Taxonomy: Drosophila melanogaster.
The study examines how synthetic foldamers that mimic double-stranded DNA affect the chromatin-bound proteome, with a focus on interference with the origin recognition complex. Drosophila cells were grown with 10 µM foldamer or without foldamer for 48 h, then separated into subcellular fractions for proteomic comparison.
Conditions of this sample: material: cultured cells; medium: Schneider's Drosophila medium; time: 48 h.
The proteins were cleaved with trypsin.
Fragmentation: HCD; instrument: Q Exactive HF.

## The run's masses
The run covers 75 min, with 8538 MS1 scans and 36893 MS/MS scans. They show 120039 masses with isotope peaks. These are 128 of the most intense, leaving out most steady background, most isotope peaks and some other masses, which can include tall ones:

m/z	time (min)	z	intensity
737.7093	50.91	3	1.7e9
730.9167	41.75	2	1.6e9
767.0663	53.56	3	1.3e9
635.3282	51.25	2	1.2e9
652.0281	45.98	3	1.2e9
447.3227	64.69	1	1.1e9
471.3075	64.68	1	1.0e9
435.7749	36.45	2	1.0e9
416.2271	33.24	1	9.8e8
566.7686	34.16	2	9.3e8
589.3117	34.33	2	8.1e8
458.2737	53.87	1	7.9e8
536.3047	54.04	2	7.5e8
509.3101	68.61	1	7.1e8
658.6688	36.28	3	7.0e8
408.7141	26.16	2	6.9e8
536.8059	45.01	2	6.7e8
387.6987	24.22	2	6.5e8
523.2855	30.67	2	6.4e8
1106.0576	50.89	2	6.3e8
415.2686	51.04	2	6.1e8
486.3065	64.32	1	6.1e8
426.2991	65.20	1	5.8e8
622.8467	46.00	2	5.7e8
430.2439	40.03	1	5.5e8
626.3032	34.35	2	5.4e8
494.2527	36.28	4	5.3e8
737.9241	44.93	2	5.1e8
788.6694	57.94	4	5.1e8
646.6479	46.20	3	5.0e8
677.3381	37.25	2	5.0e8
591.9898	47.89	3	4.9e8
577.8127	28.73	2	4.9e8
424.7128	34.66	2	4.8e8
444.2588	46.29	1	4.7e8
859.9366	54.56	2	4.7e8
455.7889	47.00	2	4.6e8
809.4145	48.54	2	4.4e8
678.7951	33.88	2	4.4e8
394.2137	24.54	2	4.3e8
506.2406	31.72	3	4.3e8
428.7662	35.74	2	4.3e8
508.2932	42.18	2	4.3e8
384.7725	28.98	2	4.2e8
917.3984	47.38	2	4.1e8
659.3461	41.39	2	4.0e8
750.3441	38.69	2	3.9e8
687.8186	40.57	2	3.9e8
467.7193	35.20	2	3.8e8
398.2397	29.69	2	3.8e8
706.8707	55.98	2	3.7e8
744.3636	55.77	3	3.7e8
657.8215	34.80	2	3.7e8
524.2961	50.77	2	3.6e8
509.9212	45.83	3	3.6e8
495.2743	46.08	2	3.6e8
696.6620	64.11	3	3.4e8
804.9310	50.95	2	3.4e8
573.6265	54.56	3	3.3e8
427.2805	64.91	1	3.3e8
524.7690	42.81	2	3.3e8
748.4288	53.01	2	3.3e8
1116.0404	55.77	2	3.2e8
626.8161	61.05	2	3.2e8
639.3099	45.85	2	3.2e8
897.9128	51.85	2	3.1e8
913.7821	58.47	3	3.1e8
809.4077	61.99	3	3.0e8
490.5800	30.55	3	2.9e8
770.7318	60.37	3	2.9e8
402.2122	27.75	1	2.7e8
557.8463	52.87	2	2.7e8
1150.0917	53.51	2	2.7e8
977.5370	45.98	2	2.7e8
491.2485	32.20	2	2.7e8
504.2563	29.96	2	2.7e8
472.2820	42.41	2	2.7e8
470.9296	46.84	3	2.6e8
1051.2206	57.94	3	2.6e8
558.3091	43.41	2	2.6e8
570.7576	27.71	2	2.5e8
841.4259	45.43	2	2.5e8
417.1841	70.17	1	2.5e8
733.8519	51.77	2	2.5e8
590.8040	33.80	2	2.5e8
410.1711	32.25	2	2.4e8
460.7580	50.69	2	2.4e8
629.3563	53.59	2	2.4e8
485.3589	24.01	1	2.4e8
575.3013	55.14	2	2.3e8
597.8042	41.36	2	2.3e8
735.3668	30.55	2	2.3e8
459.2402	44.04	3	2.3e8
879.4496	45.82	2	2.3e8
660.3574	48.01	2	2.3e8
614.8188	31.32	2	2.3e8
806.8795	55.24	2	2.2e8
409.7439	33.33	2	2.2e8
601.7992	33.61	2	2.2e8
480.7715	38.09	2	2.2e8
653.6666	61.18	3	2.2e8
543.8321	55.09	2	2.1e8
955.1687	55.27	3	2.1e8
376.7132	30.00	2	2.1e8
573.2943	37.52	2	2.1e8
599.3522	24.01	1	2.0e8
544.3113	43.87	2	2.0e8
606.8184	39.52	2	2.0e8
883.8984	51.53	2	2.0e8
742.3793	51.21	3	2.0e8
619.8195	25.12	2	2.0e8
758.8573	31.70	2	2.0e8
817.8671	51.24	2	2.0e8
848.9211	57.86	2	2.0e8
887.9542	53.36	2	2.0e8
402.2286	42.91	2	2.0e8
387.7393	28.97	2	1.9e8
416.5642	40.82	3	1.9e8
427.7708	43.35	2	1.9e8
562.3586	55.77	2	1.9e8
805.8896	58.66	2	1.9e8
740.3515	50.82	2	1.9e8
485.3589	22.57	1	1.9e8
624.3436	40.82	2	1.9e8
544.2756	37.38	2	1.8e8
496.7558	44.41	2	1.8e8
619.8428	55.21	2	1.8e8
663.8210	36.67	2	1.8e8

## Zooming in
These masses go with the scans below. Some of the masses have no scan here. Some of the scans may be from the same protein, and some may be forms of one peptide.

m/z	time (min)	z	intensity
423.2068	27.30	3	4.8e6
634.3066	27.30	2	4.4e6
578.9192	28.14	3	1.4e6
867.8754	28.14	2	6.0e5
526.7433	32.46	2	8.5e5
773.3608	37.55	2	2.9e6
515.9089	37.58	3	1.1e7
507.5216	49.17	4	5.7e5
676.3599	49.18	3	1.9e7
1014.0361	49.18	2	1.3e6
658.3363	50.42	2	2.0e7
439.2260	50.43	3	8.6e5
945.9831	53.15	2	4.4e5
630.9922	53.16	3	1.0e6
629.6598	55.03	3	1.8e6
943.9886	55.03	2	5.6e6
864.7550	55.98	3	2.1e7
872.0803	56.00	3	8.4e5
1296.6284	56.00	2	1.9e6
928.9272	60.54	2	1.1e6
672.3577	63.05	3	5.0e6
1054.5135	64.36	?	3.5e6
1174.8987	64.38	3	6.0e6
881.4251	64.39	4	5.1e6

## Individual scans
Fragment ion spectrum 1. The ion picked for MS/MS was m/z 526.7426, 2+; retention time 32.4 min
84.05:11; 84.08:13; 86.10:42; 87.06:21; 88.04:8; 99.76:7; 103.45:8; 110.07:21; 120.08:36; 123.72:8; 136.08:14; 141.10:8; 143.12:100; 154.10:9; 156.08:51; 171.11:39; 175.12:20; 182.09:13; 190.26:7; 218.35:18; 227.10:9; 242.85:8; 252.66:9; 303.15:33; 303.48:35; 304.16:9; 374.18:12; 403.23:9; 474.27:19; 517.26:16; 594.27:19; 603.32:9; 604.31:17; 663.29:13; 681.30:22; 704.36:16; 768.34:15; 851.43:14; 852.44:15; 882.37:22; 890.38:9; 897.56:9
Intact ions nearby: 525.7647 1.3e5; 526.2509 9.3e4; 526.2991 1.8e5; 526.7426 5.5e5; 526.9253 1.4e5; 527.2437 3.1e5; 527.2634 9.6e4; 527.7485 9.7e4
Sequence: AVNSSGYAFH
Assignment confidence: 0.99
From: Fatty acid synthase (FASN1, B7Z001)
Annotated peaks: 143.12 a2, 156.08 y1, 171.11 b2, 120.08 imm F, 303.15 y2, 882.37 y8, 681.30 y6, 87.06 imm N, 110.07 imm H, 594.27 y5, 768.34 y7, 136.08 imm Y, 663.29 y6-H2O, 374.18 y3

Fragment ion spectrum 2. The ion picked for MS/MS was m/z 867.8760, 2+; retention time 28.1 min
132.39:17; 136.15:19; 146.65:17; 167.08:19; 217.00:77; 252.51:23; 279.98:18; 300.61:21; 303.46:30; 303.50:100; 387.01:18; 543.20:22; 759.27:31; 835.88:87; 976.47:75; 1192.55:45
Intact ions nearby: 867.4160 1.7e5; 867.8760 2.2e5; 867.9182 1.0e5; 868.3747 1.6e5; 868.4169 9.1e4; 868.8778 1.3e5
Sequence: SNM[+15.9949]GHSEPASGVC[+58.0055]SVAK
Assignment confidence: 0.60
From: Fatty acid synthase (FASN1, B7Z001), if the peptide is right
Annotated peaks: 976.47 y10, 1192.55 y12, 759.27 b7, 543.20 b5

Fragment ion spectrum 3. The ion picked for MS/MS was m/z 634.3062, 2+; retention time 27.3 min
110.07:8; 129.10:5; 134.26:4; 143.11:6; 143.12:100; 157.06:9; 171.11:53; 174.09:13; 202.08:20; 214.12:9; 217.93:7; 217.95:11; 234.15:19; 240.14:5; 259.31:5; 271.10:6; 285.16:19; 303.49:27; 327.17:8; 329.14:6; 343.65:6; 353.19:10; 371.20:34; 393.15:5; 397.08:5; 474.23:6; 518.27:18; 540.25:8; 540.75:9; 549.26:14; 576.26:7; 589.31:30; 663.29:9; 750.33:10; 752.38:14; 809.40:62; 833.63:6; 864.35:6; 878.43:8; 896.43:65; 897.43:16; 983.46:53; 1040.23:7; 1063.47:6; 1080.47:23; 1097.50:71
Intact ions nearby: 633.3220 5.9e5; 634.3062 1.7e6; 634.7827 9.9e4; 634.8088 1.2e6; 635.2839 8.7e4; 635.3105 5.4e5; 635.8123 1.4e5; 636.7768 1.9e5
Relative to scan 1, this peptide measures about 215.13 Da heavier. Shared peaks include that scan's b2. Moved by the same mass: that scan's y1 to 371.20 (y3 here), y2 to 518.27 (y4 here), y3 to 589.31 (y5 here), y5 to 809.40 (y7 here), y6 to 896.43 (y8 here).
Sequence: AVNSSGYAFHSK
Assignment confidence: 0.99
From: Fatty acid synthase (FASN1, B7Z001)
Annotated peaks: 143.12 a2, 1097.50 y10, 896.43 y8, 809.40 y7, 171.11 b2, 983.46 y9, 371.20 y3, 589.31 y5, 1080.47 y10-NH3, 202.08 int NS, 234.15 y2, 285.16 b3, 518.27 y4, 549.26 y10(2+), 752.38 y6, 174.09 int NS-CO, 353.19 y3-H2O, 540.75 y10-NH3(2+), 214.12 int VN, 110.07 imm H, 540.25 y10-H2O(2+), 129.10 y1-H2O

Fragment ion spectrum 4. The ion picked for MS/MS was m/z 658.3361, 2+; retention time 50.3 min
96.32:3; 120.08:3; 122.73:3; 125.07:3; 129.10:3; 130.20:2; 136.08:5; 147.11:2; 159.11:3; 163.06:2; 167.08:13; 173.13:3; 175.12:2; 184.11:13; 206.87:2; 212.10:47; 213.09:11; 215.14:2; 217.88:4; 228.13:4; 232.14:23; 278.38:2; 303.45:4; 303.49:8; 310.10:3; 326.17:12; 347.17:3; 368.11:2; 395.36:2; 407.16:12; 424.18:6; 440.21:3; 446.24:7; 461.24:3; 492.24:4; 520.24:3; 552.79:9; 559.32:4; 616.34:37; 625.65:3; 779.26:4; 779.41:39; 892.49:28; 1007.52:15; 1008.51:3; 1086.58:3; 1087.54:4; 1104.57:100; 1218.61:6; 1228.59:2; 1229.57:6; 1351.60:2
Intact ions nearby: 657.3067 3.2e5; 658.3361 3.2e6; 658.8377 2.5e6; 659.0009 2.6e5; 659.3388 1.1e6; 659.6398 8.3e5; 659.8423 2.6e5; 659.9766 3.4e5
Sequence: PNPDLYGLVDGR
Assignment confidence: 0.99
From: Fatty acid synthase (FASN1, B7Z001)
Annotated peaks: 1104.57 y10, 212.10 b2, 779.41 y7, 616.34 y6, 892.49 y8, 232.14 y2, 1007.52 y9, 184.11 a2, 407.16 b4-NH3, 326.17 int PDL, 213.09 int PD, 552.79 y10(2+), 446.24 y4, 424.18 b4, 1218.61 y11, 136.08 imm Y, 1087.54 y10-NH3, 559.32 y5, 520.24 b5-NH3, 347.17 y3, 175.12 y1

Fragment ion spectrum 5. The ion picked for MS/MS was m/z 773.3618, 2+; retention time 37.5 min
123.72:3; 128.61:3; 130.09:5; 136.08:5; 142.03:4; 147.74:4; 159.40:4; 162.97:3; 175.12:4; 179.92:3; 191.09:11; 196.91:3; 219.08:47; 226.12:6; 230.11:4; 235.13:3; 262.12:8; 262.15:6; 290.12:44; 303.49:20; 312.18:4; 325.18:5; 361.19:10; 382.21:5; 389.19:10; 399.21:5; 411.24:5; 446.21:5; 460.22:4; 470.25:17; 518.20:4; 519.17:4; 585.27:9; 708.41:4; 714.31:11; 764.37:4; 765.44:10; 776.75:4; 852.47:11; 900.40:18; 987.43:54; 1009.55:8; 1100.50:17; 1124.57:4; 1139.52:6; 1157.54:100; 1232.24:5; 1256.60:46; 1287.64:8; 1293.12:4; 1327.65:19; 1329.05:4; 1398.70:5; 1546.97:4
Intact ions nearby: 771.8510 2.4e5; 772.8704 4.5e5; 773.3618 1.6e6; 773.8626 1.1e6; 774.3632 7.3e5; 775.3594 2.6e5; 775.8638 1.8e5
Sequence: M[Oxidation]AAVGLSWEDAHSR
Assignment confidence: 0.99
From: Fatty acid synthase (FASN1, B7Z001)
Annotated peaks: 1157.54 y10, 987.43 y8, 219.08 b2, 1256.60 y11, 290.12 b3, 1327.65 y12, 900.40 y7, 470.25 y4, 191.09 a2, 714.31 y6, 389.19 b4, 361.19 a4, 585.27 y5, 262.12 a3, 1139.52 y10-H2O, 226.12 b3-CH4SO, 262.15 y2, 446.21 b5, 399.21 y3, 382.21 b5-CH4SO, 325.18 b4-CH4SO, 175.12 y1

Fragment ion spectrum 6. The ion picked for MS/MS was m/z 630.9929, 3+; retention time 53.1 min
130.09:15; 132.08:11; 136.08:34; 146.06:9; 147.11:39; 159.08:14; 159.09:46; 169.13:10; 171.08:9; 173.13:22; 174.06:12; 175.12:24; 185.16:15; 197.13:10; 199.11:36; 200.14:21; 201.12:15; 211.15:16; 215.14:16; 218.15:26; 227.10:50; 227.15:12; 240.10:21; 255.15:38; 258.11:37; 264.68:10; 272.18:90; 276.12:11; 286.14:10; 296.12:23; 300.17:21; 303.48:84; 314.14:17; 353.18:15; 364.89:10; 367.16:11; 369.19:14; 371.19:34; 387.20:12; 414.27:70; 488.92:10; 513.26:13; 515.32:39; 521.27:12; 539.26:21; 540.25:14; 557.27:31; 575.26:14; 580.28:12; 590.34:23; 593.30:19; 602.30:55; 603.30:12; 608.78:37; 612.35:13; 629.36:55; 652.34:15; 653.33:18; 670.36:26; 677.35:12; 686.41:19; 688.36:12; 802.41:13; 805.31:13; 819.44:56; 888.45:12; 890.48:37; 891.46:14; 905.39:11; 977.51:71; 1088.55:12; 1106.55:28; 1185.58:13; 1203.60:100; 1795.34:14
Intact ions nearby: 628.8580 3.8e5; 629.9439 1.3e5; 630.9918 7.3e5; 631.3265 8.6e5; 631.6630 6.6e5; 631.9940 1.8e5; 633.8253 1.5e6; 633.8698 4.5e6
Sequence: WISTSIPESAW[Trp->Kynurenin]NTPVAK
Assignment confidence: 0.90
From: Fatty acid synthase (FASN1, B7Z001)
Annotated peaks: 1203.60 y11, 272.18 a2, 977.51 y9, 414.27 y4, 819.44 y7, 629.36 y6, 602.30 y11(2+), 227.10 int PE, 159.09 imm W, 147.11 y1, 515.32 y5, 890.48 y8, 258.11 int STS-H2O, 199.11 int TP, 557.27 b5-H2O, 1106.55 y10, 670.36 b6-H2O, 218.15 y2, 296.12 int PES-H2O, 300.17 b2, 593.30 y11-H2O(2+), 314.14 int PES, 211.15 int IP, 130.09 y1-NH3, 201.12 y2-NH3, 159.08 int SA, 369.19 b3-H2O, 612.35 y6-NH3, 802.41 y7-NH3, 1185.58 y11-H2O, 387.20 b3, 1088.55 y10-H2O, 688.36 b6, 276.12 int STS, 197.13 int PV, 169.13 int PV-CO

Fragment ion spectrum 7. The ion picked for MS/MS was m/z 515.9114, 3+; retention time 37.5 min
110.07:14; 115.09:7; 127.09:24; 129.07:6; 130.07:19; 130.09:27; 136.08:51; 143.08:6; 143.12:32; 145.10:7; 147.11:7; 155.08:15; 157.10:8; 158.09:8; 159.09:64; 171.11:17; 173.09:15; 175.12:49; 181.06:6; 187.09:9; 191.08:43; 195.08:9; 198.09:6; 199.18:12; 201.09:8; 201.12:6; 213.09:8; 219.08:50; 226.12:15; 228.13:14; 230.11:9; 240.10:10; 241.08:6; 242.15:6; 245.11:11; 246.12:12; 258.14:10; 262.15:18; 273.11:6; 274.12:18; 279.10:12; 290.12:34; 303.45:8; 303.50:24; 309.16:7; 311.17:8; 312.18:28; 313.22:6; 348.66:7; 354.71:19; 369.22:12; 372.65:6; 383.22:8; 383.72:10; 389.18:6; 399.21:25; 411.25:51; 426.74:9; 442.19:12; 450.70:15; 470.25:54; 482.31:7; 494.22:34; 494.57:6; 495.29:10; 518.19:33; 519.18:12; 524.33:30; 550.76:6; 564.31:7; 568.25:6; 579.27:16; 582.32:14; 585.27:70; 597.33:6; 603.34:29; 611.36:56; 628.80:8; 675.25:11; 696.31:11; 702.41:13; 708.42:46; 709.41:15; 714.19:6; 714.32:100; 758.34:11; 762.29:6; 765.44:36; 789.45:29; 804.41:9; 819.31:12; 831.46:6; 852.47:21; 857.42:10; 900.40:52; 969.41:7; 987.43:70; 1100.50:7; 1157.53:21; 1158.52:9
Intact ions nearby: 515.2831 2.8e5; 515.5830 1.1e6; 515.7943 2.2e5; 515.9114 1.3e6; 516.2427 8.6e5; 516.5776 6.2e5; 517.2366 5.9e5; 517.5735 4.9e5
Same neutral mass as scan 5, in a different charge state and at about the same time. Recurring here: that scan's y2, y3, y4, y5, y6, y7, y8 and y10.
Sequence: M[Oxidation]AAVGLSWEDAHSR
Assignment confidence: 0.99
From: Fatty acid synthase (FASN1, B7Z001)
Annotated peaks: 714.32 y6, 987.43 y8, 585.27 y5, 159.09 imm W, 470.25 y4, 900.40 y7, 219.08 b2, 175.12 y1, 191.08 a2, 290.12 b3, 494.22 y8(2+), 518.19 int SWED, 143.12 int AV-CO, 399.21 y3, 1157.53 y10, 274.12 int SW, 262.15 y2, 171.11 int AV, 579.27 y10(2+), 450.70 y7(2+), 155.08 b2-CH4SO, 226.12 b3-CH4SO, 110.07 imm H, 228.13 int AVG, 582.32 b7-CH4SO, 442.19 y7-NH3(2+), 246.12 int SW-CO, 696.31 y6-H2O, 258.14 int GLS, 158.09 y1-NH3, 157.10 int VG, 628.80 y11(2+), 969.41 y8-H2O, 115.09 int AA-CO, 348.66 y6-H2O(2+), 201.12 int LS, 494.57 parent-CH4SO(3+), 550.76 y9(2+), 389.18 b4, 143.08 int AA, 242.15 int AAV, 568.25 y5-NH3

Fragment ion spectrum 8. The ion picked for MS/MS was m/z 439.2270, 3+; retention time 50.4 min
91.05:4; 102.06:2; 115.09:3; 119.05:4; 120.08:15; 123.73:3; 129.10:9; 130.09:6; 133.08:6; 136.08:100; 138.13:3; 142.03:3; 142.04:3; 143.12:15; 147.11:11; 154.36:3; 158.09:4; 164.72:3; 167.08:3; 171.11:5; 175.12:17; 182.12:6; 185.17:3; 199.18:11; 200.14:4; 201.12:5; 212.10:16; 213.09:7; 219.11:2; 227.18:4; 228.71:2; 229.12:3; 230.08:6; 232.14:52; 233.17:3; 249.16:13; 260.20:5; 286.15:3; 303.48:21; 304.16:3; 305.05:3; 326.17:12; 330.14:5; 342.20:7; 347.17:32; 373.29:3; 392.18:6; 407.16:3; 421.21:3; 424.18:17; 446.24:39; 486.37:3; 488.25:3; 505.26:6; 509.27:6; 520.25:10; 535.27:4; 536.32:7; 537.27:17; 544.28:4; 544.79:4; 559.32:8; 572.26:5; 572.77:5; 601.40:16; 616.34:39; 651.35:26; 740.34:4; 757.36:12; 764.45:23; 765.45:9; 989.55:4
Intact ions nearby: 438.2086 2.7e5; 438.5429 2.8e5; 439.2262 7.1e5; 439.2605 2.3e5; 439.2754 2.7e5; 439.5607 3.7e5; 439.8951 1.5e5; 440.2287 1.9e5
The same neutral mass as scan 4, in a different charge state and at about the same time. Recurring here: that scan's b2, b4, y1, y2, y3, y4, y5 and y6.
Sequence: PNPDLYGLVDGR
Assignment confidence: 0.99
From: Fatty acid synthase (FASN1, B7Z001)
Annotated peaks: 136.08 imm Y, 232.14 y2, 446.24 y4, 616.34 y6, 347.17 y3, 537.27 b5, 175.12 y1, 424.18 b4, 212.10 b2, 143.12 int GL-CO, 326.17 int PDL, 757.36 b7, 520.25 b5-NH3, 559.32 y5, 213.09 int PD, 509.27 a5, 392.18 int DLY, 171.11 int GL, 201.12 int DL-CO, 330.14 y3-NH3, 158.09 y1-NH3, 544.28 y10-NH3(2+), 229.12 int DL, 407.16 b4-NH3

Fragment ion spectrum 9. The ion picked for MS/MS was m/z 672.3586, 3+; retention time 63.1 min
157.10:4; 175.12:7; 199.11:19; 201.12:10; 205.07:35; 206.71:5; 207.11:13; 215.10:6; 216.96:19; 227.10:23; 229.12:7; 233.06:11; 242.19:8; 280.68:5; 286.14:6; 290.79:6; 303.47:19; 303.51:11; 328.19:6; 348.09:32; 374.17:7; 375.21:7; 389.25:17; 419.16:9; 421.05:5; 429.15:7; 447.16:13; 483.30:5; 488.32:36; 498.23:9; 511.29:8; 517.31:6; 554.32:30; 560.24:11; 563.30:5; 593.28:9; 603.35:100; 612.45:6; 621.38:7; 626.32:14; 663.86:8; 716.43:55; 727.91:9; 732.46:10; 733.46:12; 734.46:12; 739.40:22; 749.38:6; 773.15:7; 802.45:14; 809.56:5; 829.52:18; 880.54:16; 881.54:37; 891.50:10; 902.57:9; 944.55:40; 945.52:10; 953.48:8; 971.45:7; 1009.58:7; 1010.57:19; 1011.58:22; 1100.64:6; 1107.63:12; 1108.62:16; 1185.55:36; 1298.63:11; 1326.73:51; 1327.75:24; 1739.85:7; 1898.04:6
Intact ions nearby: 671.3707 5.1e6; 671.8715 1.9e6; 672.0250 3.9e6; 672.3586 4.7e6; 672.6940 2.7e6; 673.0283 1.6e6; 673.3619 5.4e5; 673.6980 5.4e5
Sequence: C[+58.0055]ADVLKPEGVDLIDVLTR at M+1
Assignment confidence: 0.90
From: Fatty acid synthase (FASN1, B7Z001)
Annotated peaks: 603.35 y5, 716.43 y6, 1326.73 y12, 944.55 y8, 488.32 y4, 1185.55 b11, 205.07 a2, 348.09 b3, 227.10 int PE, 199.11 int PE-CO, 829.52 y7, 389.25 y3, 447.16 b4, 1298.63 b12, 233.06 b2, 560.24 b5, 891.50 y16(2+), 201.12 int DL-CO, 419.16 a4, 727.91 y13(2+), 593.28 b11(2+), 663.86 y12(2+), 242.19 int LK, 175.12 y1, 429.15 b4-H2O, 971.45 b9, 229.12 int DL, 215.10 int DV, 1100.64 y10, 286.14 int ADV, 328.19 int DVL, 157.10 int GV

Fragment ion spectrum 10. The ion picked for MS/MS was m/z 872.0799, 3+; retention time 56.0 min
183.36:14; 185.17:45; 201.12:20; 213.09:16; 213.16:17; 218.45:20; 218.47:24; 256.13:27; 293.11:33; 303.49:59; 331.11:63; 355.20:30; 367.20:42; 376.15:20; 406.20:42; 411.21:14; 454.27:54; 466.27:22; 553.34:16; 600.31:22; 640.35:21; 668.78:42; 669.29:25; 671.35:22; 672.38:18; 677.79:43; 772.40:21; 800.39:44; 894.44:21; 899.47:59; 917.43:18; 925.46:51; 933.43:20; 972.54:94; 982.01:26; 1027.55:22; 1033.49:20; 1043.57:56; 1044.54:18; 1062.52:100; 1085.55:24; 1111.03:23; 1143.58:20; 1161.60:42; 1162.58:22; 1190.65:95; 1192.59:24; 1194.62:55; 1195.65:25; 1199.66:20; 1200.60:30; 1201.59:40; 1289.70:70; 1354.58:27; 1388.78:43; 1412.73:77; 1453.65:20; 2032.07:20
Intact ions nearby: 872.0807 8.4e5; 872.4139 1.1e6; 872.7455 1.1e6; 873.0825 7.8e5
Sequence: ETYEEIGLNPADVVYVEAHGTGTK, carrying a sodium ion in place of a proton (+21.982 Da) at an undetermined site
Assignment confidence: 0.40
From: Fatty acid synthase (FASN1, B7Z001), if the peptide is right
Annotated peaks: 1062.52 y10, 899.47 y9, 925.46 y18(2+), 800.39 y8, 1161.60 y11, 1354.58 b12, 982.01 y19(2+), 1192.59 y22(2+), 1111.03 y21(2+), 671.35 y7, 600.31 y6, 376.15 b3-H2O, 1143.58 y11-H2O, 1453.65 b13, 917.43 b8-H2O, 213.09 b2-H2O

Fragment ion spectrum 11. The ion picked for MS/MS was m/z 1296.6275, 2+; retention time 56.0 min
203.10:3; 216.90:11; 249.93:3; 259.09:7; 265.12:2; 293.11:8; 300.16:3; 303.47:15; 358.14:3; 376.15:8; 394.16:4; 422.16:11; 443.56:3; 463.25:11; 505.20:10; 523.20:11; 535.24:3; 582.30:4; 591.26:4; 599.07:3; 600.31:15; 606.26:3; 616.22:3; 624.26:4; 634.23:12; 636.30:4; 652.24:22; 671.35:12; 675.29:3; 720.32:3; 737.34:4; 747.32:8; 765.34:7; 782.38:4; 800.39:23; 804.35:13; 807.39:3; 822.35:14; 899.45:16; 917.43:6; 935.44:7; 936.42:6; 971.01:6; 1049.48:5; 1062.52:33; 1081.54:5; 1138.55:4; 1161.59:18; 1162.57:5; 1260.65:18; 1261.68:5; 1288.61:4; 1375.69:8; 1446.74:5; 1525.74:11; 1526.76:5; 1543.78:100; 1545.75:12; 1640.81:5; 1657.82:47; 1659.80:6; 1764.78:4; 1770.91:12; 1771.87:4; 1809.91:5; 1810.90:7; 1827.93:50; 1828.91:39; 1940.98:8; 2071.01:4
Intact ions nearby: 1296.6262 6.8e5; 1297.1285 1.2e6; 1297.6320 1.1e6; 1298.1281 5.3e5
Sequence: ETYEEIGLNPADVVYVEAHGTGTK
Assignment confidence: 0.99
From: Fatty acid synthase (FASN1, B7Z001)
Annotated peaks: 1543.78 y15, 1827.93 y18, 1657.82 y16, 1062.52 y10, 800.39 y8, 652.24 b5, 1161.59 y11, 1260.65 y12, 899.45 y9, 600.31 y6, 822.35 b7, 804.35 b7-H2O, 1770.91 y17, 671.35 y7, 634.23 b5-H2O, 463.25 y5, 523.20 b4, 422.16 int YEE, 505.20 b4-H2O, 376.15 b3-H2O, 1375.69 y13, 747.32 b6-H2O, 1940.98 y19, 293.11 int YE, 765.34 b6, 259.09 int EE, 935.44 b8, 1810.90 y18-NH3, 917.43 b8-H2O, 971.01 y19(2+), 1640.81 y16-NH3, 1809.91 y18-H2O, 1526.76 y15-NH3, 1049.48 b9, 1446.74 y14, 394.16 b3, 624.26 a5, 582.30 y6-H2O, 737.34 a6, 782.38 y8-H2O, 300.16 int EIG, 535.24 int YEEI, 265.12 int TY

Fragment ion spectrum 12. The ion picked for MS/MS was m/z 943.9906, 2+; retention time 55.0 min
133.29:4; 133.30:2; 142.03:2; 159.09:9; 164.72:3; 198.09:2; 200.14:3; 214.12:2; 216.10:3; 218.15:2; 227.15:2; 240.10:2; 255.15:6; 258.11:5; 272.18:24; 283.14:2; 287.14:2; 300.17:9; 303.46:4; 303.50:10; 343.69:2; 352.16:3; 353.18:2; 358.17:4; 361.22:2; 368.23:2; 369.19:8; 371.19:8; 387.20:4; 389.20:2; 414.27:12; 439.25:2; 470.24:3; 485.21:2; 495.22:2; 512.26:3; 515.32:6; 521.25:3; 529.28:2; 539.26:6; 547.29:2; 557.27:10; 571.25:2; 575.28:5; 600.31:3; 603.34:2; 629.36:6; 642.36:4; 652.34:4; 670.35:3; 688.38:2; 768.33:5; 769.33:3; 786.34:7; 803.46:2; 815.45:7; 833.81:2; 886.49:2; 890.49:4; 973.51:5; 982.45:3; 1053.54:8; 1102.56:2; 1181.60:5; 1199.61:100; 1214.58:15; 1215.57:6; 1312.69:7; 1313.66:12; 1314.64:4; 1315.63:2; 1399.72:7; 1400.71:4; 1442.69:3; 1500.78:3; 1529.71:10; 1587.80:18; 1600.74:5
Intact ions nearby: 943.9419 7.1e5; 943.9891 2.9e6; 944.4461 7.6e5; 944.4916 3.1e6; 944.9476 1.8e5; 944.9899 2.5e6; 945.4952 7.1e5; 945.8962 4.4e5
Against scan 6, this peptide measures about 3.99 Da lighter. Shared peaks include that scan's b2, b3, y2, y4, y5 and y6. Moved by the same mass, divided by the ion's charge: that scan's y7 to 815.45, y9 to 973.51, y10 to 1102.56, y11 to 1199.61, y11(2+) to 600.31.
Sequence: WISTSIPESAWNTPVAK
Assignment confidence: 0.99
From: Fatty acid synthase (FASN1, B7Z001)
Annotated peaks: 1199.61 y11, 272.18 a2, 1587.80 y15, 414.27 y4, 557.27 b5-H2O, 300.17 b2, 159.09 imm W, 369.19 b3-H2O, 815.45 y7, 1399.72 y13, 1312.69 y12, 629.36 y6, 515.32 y5, 973.51 y9, 1181.60 y11-H2O, 575.28 b5, 387.20 b3, 670.35 b6-H2O, 1500.78 y14, 470.24 b4-H2O, 216.10 int NT, 600.31 y11(2+), 547.29 a5, 571.25 int PESAW, 1102.56 y10, 218.15 y2, 389.20 int ISTS, 198.09 int NT-H2O

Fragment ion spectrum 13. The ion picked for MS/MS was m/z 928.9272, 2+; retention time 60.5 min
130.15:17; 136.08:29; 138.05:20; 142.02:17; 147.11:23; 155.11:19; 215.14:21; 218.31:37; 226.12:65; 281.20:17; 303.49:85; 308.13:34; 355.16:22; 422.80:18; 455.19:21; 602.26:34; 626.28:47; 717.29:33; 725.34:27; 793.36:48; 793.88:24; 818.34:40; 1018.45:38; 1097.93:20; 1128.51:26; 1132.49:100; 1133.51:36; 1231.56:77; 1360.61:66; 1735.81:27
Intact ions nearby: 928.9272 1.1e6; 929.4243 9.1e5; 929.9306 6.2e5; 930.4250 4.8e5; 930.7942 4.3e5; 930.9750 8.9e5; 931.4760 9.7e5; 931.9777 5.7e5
Sequence: VGDPQEVNSITDFFC[+58.0055]K
Assignment confidence: 0.90
From: Fatty acid synthase (FASN1, B7Z001)
Annotated peaks: 1132.49 y9, 1231.56 y10, 1360.61 y11, 226.12 int PQ, 793.36 y13(2+), 626.28 b6, 818.34 y6, 1018.45 y8, 602.26 y4, 308.13 y2, 717.29 y5, 725.34 b7, 147.11 y1, 355.16 int PQE, 455.19 y3, 215.14 int IT

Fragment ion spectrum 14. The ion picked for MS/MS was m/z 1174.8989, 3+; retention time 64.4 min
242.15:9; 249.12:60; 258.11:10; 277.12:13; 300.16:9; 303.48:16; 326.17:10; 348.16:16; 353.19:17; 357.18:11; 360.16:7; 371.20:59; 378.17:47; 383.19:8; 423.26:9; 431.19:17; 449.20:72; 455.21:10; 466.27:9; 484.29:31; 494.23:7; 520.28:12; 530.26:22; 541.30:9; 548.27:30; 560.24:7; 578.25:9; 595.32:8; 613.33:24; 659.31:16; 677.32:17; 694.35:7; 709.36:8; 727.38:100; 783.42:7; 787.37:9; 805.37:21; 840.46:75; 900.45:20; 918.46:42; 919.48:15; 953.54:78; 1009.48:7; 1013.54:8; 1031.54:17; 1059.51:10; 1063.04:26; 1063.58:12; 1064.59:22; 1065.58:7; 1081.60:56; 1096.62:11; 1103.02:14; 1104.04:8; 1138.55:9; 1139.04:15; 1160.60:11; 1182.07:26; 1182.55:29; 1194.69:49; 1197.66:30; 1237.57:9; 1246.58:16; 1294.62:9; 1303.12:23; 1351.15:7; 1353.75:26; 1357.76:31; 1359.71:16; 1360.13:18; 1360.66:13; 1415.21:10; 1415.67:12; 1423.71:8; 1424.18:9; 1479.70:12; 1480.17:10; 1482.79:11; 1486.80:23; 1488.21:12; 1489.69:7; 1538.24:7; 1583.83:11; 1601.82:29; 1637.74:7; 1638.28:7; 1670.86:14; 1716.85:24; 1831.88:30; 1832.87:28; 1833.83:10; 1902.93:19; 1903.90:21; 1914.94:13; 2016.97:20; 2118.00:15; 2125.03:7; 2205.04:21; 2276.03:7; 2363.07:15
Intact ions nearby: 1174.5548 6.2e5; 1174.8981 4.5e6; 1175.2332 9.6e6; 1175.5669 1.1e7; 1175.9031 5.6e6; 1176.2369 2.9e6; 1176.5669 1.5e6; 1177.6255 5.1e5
Sequence: TFEAVEQLLESASTNADDDEYLQLINEIHSK
Assignment confidence: 0.99
From: Fatty acid synthase (FASN1, B7Z001)
Annotated peaks: 727.38 y6, 953.54 y8, 840.46 y7, 449.20 b4, 249.12 b2, 371.20 y3, 1081.60 y9, 1194.69 y10, 378.17 b3, 918.46 b8, 1357.76 y11, 484.29 y4, 1831.88 y15, 548.27 b5, 1601.82 y13, 1182.07 y21(2+), 1716.85 y14, 613.33 y5, 1303.12 y23(2+), 1486.80 y12, 530.26 b5-H2O, 1064.59 y9-NH3, 805.37 b7, 2205.04 y19, 2016.97 y17, 900.45 b8-H2O, 1902.93 y16, 431.19 b4-H2O, 677.32 b6, 1031.54 b9, 1246.58 y22(2+), 659.31 b6-H2O, 348.16 int FEA, 2118.00 y18, 1103.02 y19(2+), 277.12 int FE, 1063.58 y9-H2O, 1488.21 y26(2+), 1479.70 y26-NH3(2+), 520.28 a5, 357.18 int VEQ, 1583.83 y13-H2O, 1160.60 b10, 1059.51 y18(2+), 258.11 int EQ, 1138.55 y20(2+), 1237.57 y22-H2O(2+), 300.16 int EAV, 242.15 int QL, 1294.62 y23-NH3(2+), 466.27 y4-H2O, 787.37 b7-H2O, 541.30 y9(2+), 1423.71 y25(2+), 1013.54 b9-H2O, 595.32 y5-H2O, 709.36 y6-H2O, 1351.15 y24-NH3(2+), 360.16 b3-H2O, 494.23 int NEIH

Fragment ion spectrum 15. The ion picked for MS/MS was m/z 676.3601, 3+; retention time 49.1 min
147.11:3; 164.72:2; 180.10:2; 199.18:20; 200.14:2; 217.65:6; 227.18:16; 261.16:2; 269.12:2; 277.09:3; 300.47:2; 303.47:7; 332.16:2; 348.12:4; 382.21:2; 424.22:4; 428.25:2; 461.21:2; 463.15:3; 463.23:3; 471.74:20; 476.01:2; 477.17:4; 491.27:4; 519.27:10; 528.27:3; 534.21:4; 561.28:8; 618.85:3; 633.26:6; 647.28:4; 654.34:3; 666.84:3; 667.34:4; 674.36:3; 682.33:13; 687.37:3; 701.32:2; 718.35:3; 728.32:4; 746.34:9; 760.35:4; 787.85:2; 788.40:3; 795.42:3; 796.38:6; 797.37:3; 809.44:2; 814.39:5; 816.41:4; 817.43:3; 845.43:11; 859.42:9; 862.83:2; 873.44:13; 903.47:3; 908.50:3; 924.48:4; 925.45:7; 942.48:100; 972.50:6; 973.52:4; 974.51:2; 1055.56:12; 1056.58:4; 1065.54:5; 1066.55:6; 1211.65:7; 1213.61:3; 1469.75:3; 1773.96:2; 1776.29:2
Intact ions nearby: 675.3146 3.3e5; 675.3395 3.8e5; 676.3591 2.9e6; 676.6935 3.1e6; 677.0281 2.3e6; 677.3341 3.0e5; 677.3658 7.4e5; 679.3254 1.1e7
Sequence: ILIAM[Oxidation]EEGVIPGNLHYNK
Assignment confidence: 0.99
From: Fatty acid synthase (FASN1, B7Z001)
Annotated peaks: 942.48 y8, 471.74 y8(2+), 199.18 a2, 227.18 b2, 873.44 b8, 682.33 int PGNLHY, 1055.56 y9, 845.43 y7, 519.27 int PGNLH, 561.28 y4, 925.45 y8-NH3, 1211.65 y11, 972.50 b9, 477.17 int AM[Oxidation]EE, 348.12 int AM[Oxidation]E, 816.41 b7, 424.22 y3, 788.40 y6, 463.15 int M[Oxidation]EEG, 908.50 b9-CH4SO, 463.23 y8-NH3(2+), 687.37 b6, 147.11 y1, 277.09 int M[Oxidation]E, 1469.75 y13, 674.36 y5, 261.16 y2, 332.16 int IAM[Oxidation], 382.21 int IPGN, 269.12 int PGN, 809.44 b8-CH4SO

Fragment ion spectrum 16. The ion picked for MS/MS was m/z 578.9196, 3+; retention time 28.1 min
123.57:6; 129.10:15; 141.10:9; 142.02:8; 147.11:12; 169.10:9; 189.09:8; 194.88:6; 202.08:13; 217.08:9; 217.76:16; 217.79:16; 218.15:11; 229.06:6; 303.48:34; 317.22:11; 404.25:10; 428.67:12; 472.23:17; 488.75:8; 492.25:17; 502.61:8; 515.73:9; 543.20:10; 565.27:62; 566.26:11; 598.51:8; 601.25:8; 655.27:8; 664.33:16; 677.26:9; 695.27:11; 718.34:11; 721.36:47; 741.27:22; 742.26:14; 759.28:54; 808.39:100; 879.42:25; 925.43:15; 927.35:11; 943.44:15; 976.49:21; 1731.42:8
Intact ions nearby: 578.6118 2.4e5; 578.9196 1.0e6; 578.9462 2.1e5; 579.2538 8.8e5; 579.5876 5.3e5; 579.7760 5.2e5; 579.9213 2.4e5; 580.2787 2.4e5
Sequence: SNM[+15.9949]GHSEPASGVC[+58.0055]SVAK
Assignment confidence: 0.90
From: Fatty acid synthase (FASN1, B7Z001)
Annotated peaks: 808.39 y8, 565.27 y5, 759.28 b7, 721.36 y7, 879.42 y9, 741.27 b7-H2O, 976.49 y10, 664.33 y6, 129.10 y1-H2O, 742.26 b7-NH3, 202.08 b2, 428.67 b8(2+), 147.11 y1, 695.27 b7-CH4SO, 927.35 b9, 218.15 y2, 317.22 y3, 543.20 b5, 404.25 y4, 217.08 int SE, 169.10 int PA, 141.10 int PA-CO, 488.75 y10(2+), 189.09 int SE-CO

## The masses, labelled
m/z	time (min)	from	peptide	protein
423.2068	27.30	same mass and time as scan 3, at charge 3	AVNSSGYAFHSK	FASN1
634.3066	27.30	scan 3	AVNSSGYAFHSK	FASN1
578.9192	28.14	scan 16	SNM[+15.9949]GHSEPASGVC[+58.0055]SVAK	FASN1
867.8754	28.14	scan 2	SNM[+15.9949]GHSEPASGVC[+58.0055]SVAK (uncertain)	FASN1, if the peptide is right
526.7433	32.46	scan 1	AVNSSGYAFH	FASN1
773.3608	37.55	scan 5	M[Oxidation]AAVGLSWEDAHSR	FASN1
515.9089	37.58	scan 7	M[Oxidation]AAVGLSWEDAHSR	FASN1
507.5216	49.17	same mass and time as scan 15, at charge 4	ILIAM[Oxidation]EEGVIPGNLHYNK	FASN1
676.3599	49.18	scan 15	ILIAM[Oxidation]EEGVIPGNLHYNK	FASN1
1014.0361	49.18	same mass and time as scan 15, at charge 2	ILIAM[Oxidation]EEGVIPGNLHYNK	FASN1
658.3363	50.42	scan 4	PNPDLYGLVDGR	FASN1
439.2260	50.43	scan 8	PNPDLYGLVDGR	FASN1
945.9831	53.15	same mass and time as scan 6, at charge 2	WISTSIPESAW[Trp->Kynurenin]NTPVAK	FASN1
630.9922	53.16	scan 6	WISTSIPESAW[Trp->Kynurenin]NTPVAK	FASN1
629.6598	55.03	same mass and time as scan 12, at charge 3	WISTSIPESAWNTPVAK	FASN1
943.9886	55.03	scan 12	WISTSIPESAWNTPVAK	FASN1
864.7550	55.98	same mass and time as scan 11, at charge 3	ETYEEIGLNPADVVYVEAHGTGTK	FASN1
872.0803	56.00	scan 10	ETYEEIGLNPADVVYVEAHGTGTK plus a sodium ion in place of a proton (+21.982 Da), site not determined (only a guess)	FASN1, if the peptide is right
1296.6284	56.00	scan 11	ETYEEIGLNPADVVYVEAHGTGTK	FASN1
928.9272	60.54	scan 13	VGDPQEVNSITDFFC[+58.0055]K	FASN1
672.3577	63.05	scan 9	C[+58.0055]ADVLKPEGVDLIDVLTR at M+1	FASN1
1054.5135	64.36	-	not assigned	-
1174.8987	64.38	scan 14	TFEAVEQLLESASTNADDDEYLQLINEIHSK	FASN1
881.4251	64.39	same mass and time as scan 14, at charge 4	TFEAVEQLLESASTNADDDEYLQLINEIHSK	FASN1

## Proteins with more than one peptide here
- Scans 1, 3, 4, 5, 6, 7, 8, 9, 11, 12, 13, 14, 15 and 16: 11 peptides of Fatty acid synthase (FASN1, B7Z001). These scans cover residues 415-454, 467-513, 569-599, 663-680, 760-773, 814-825 and 852-868 of its 2540 residues. Scans 2 and 10 may belong here too.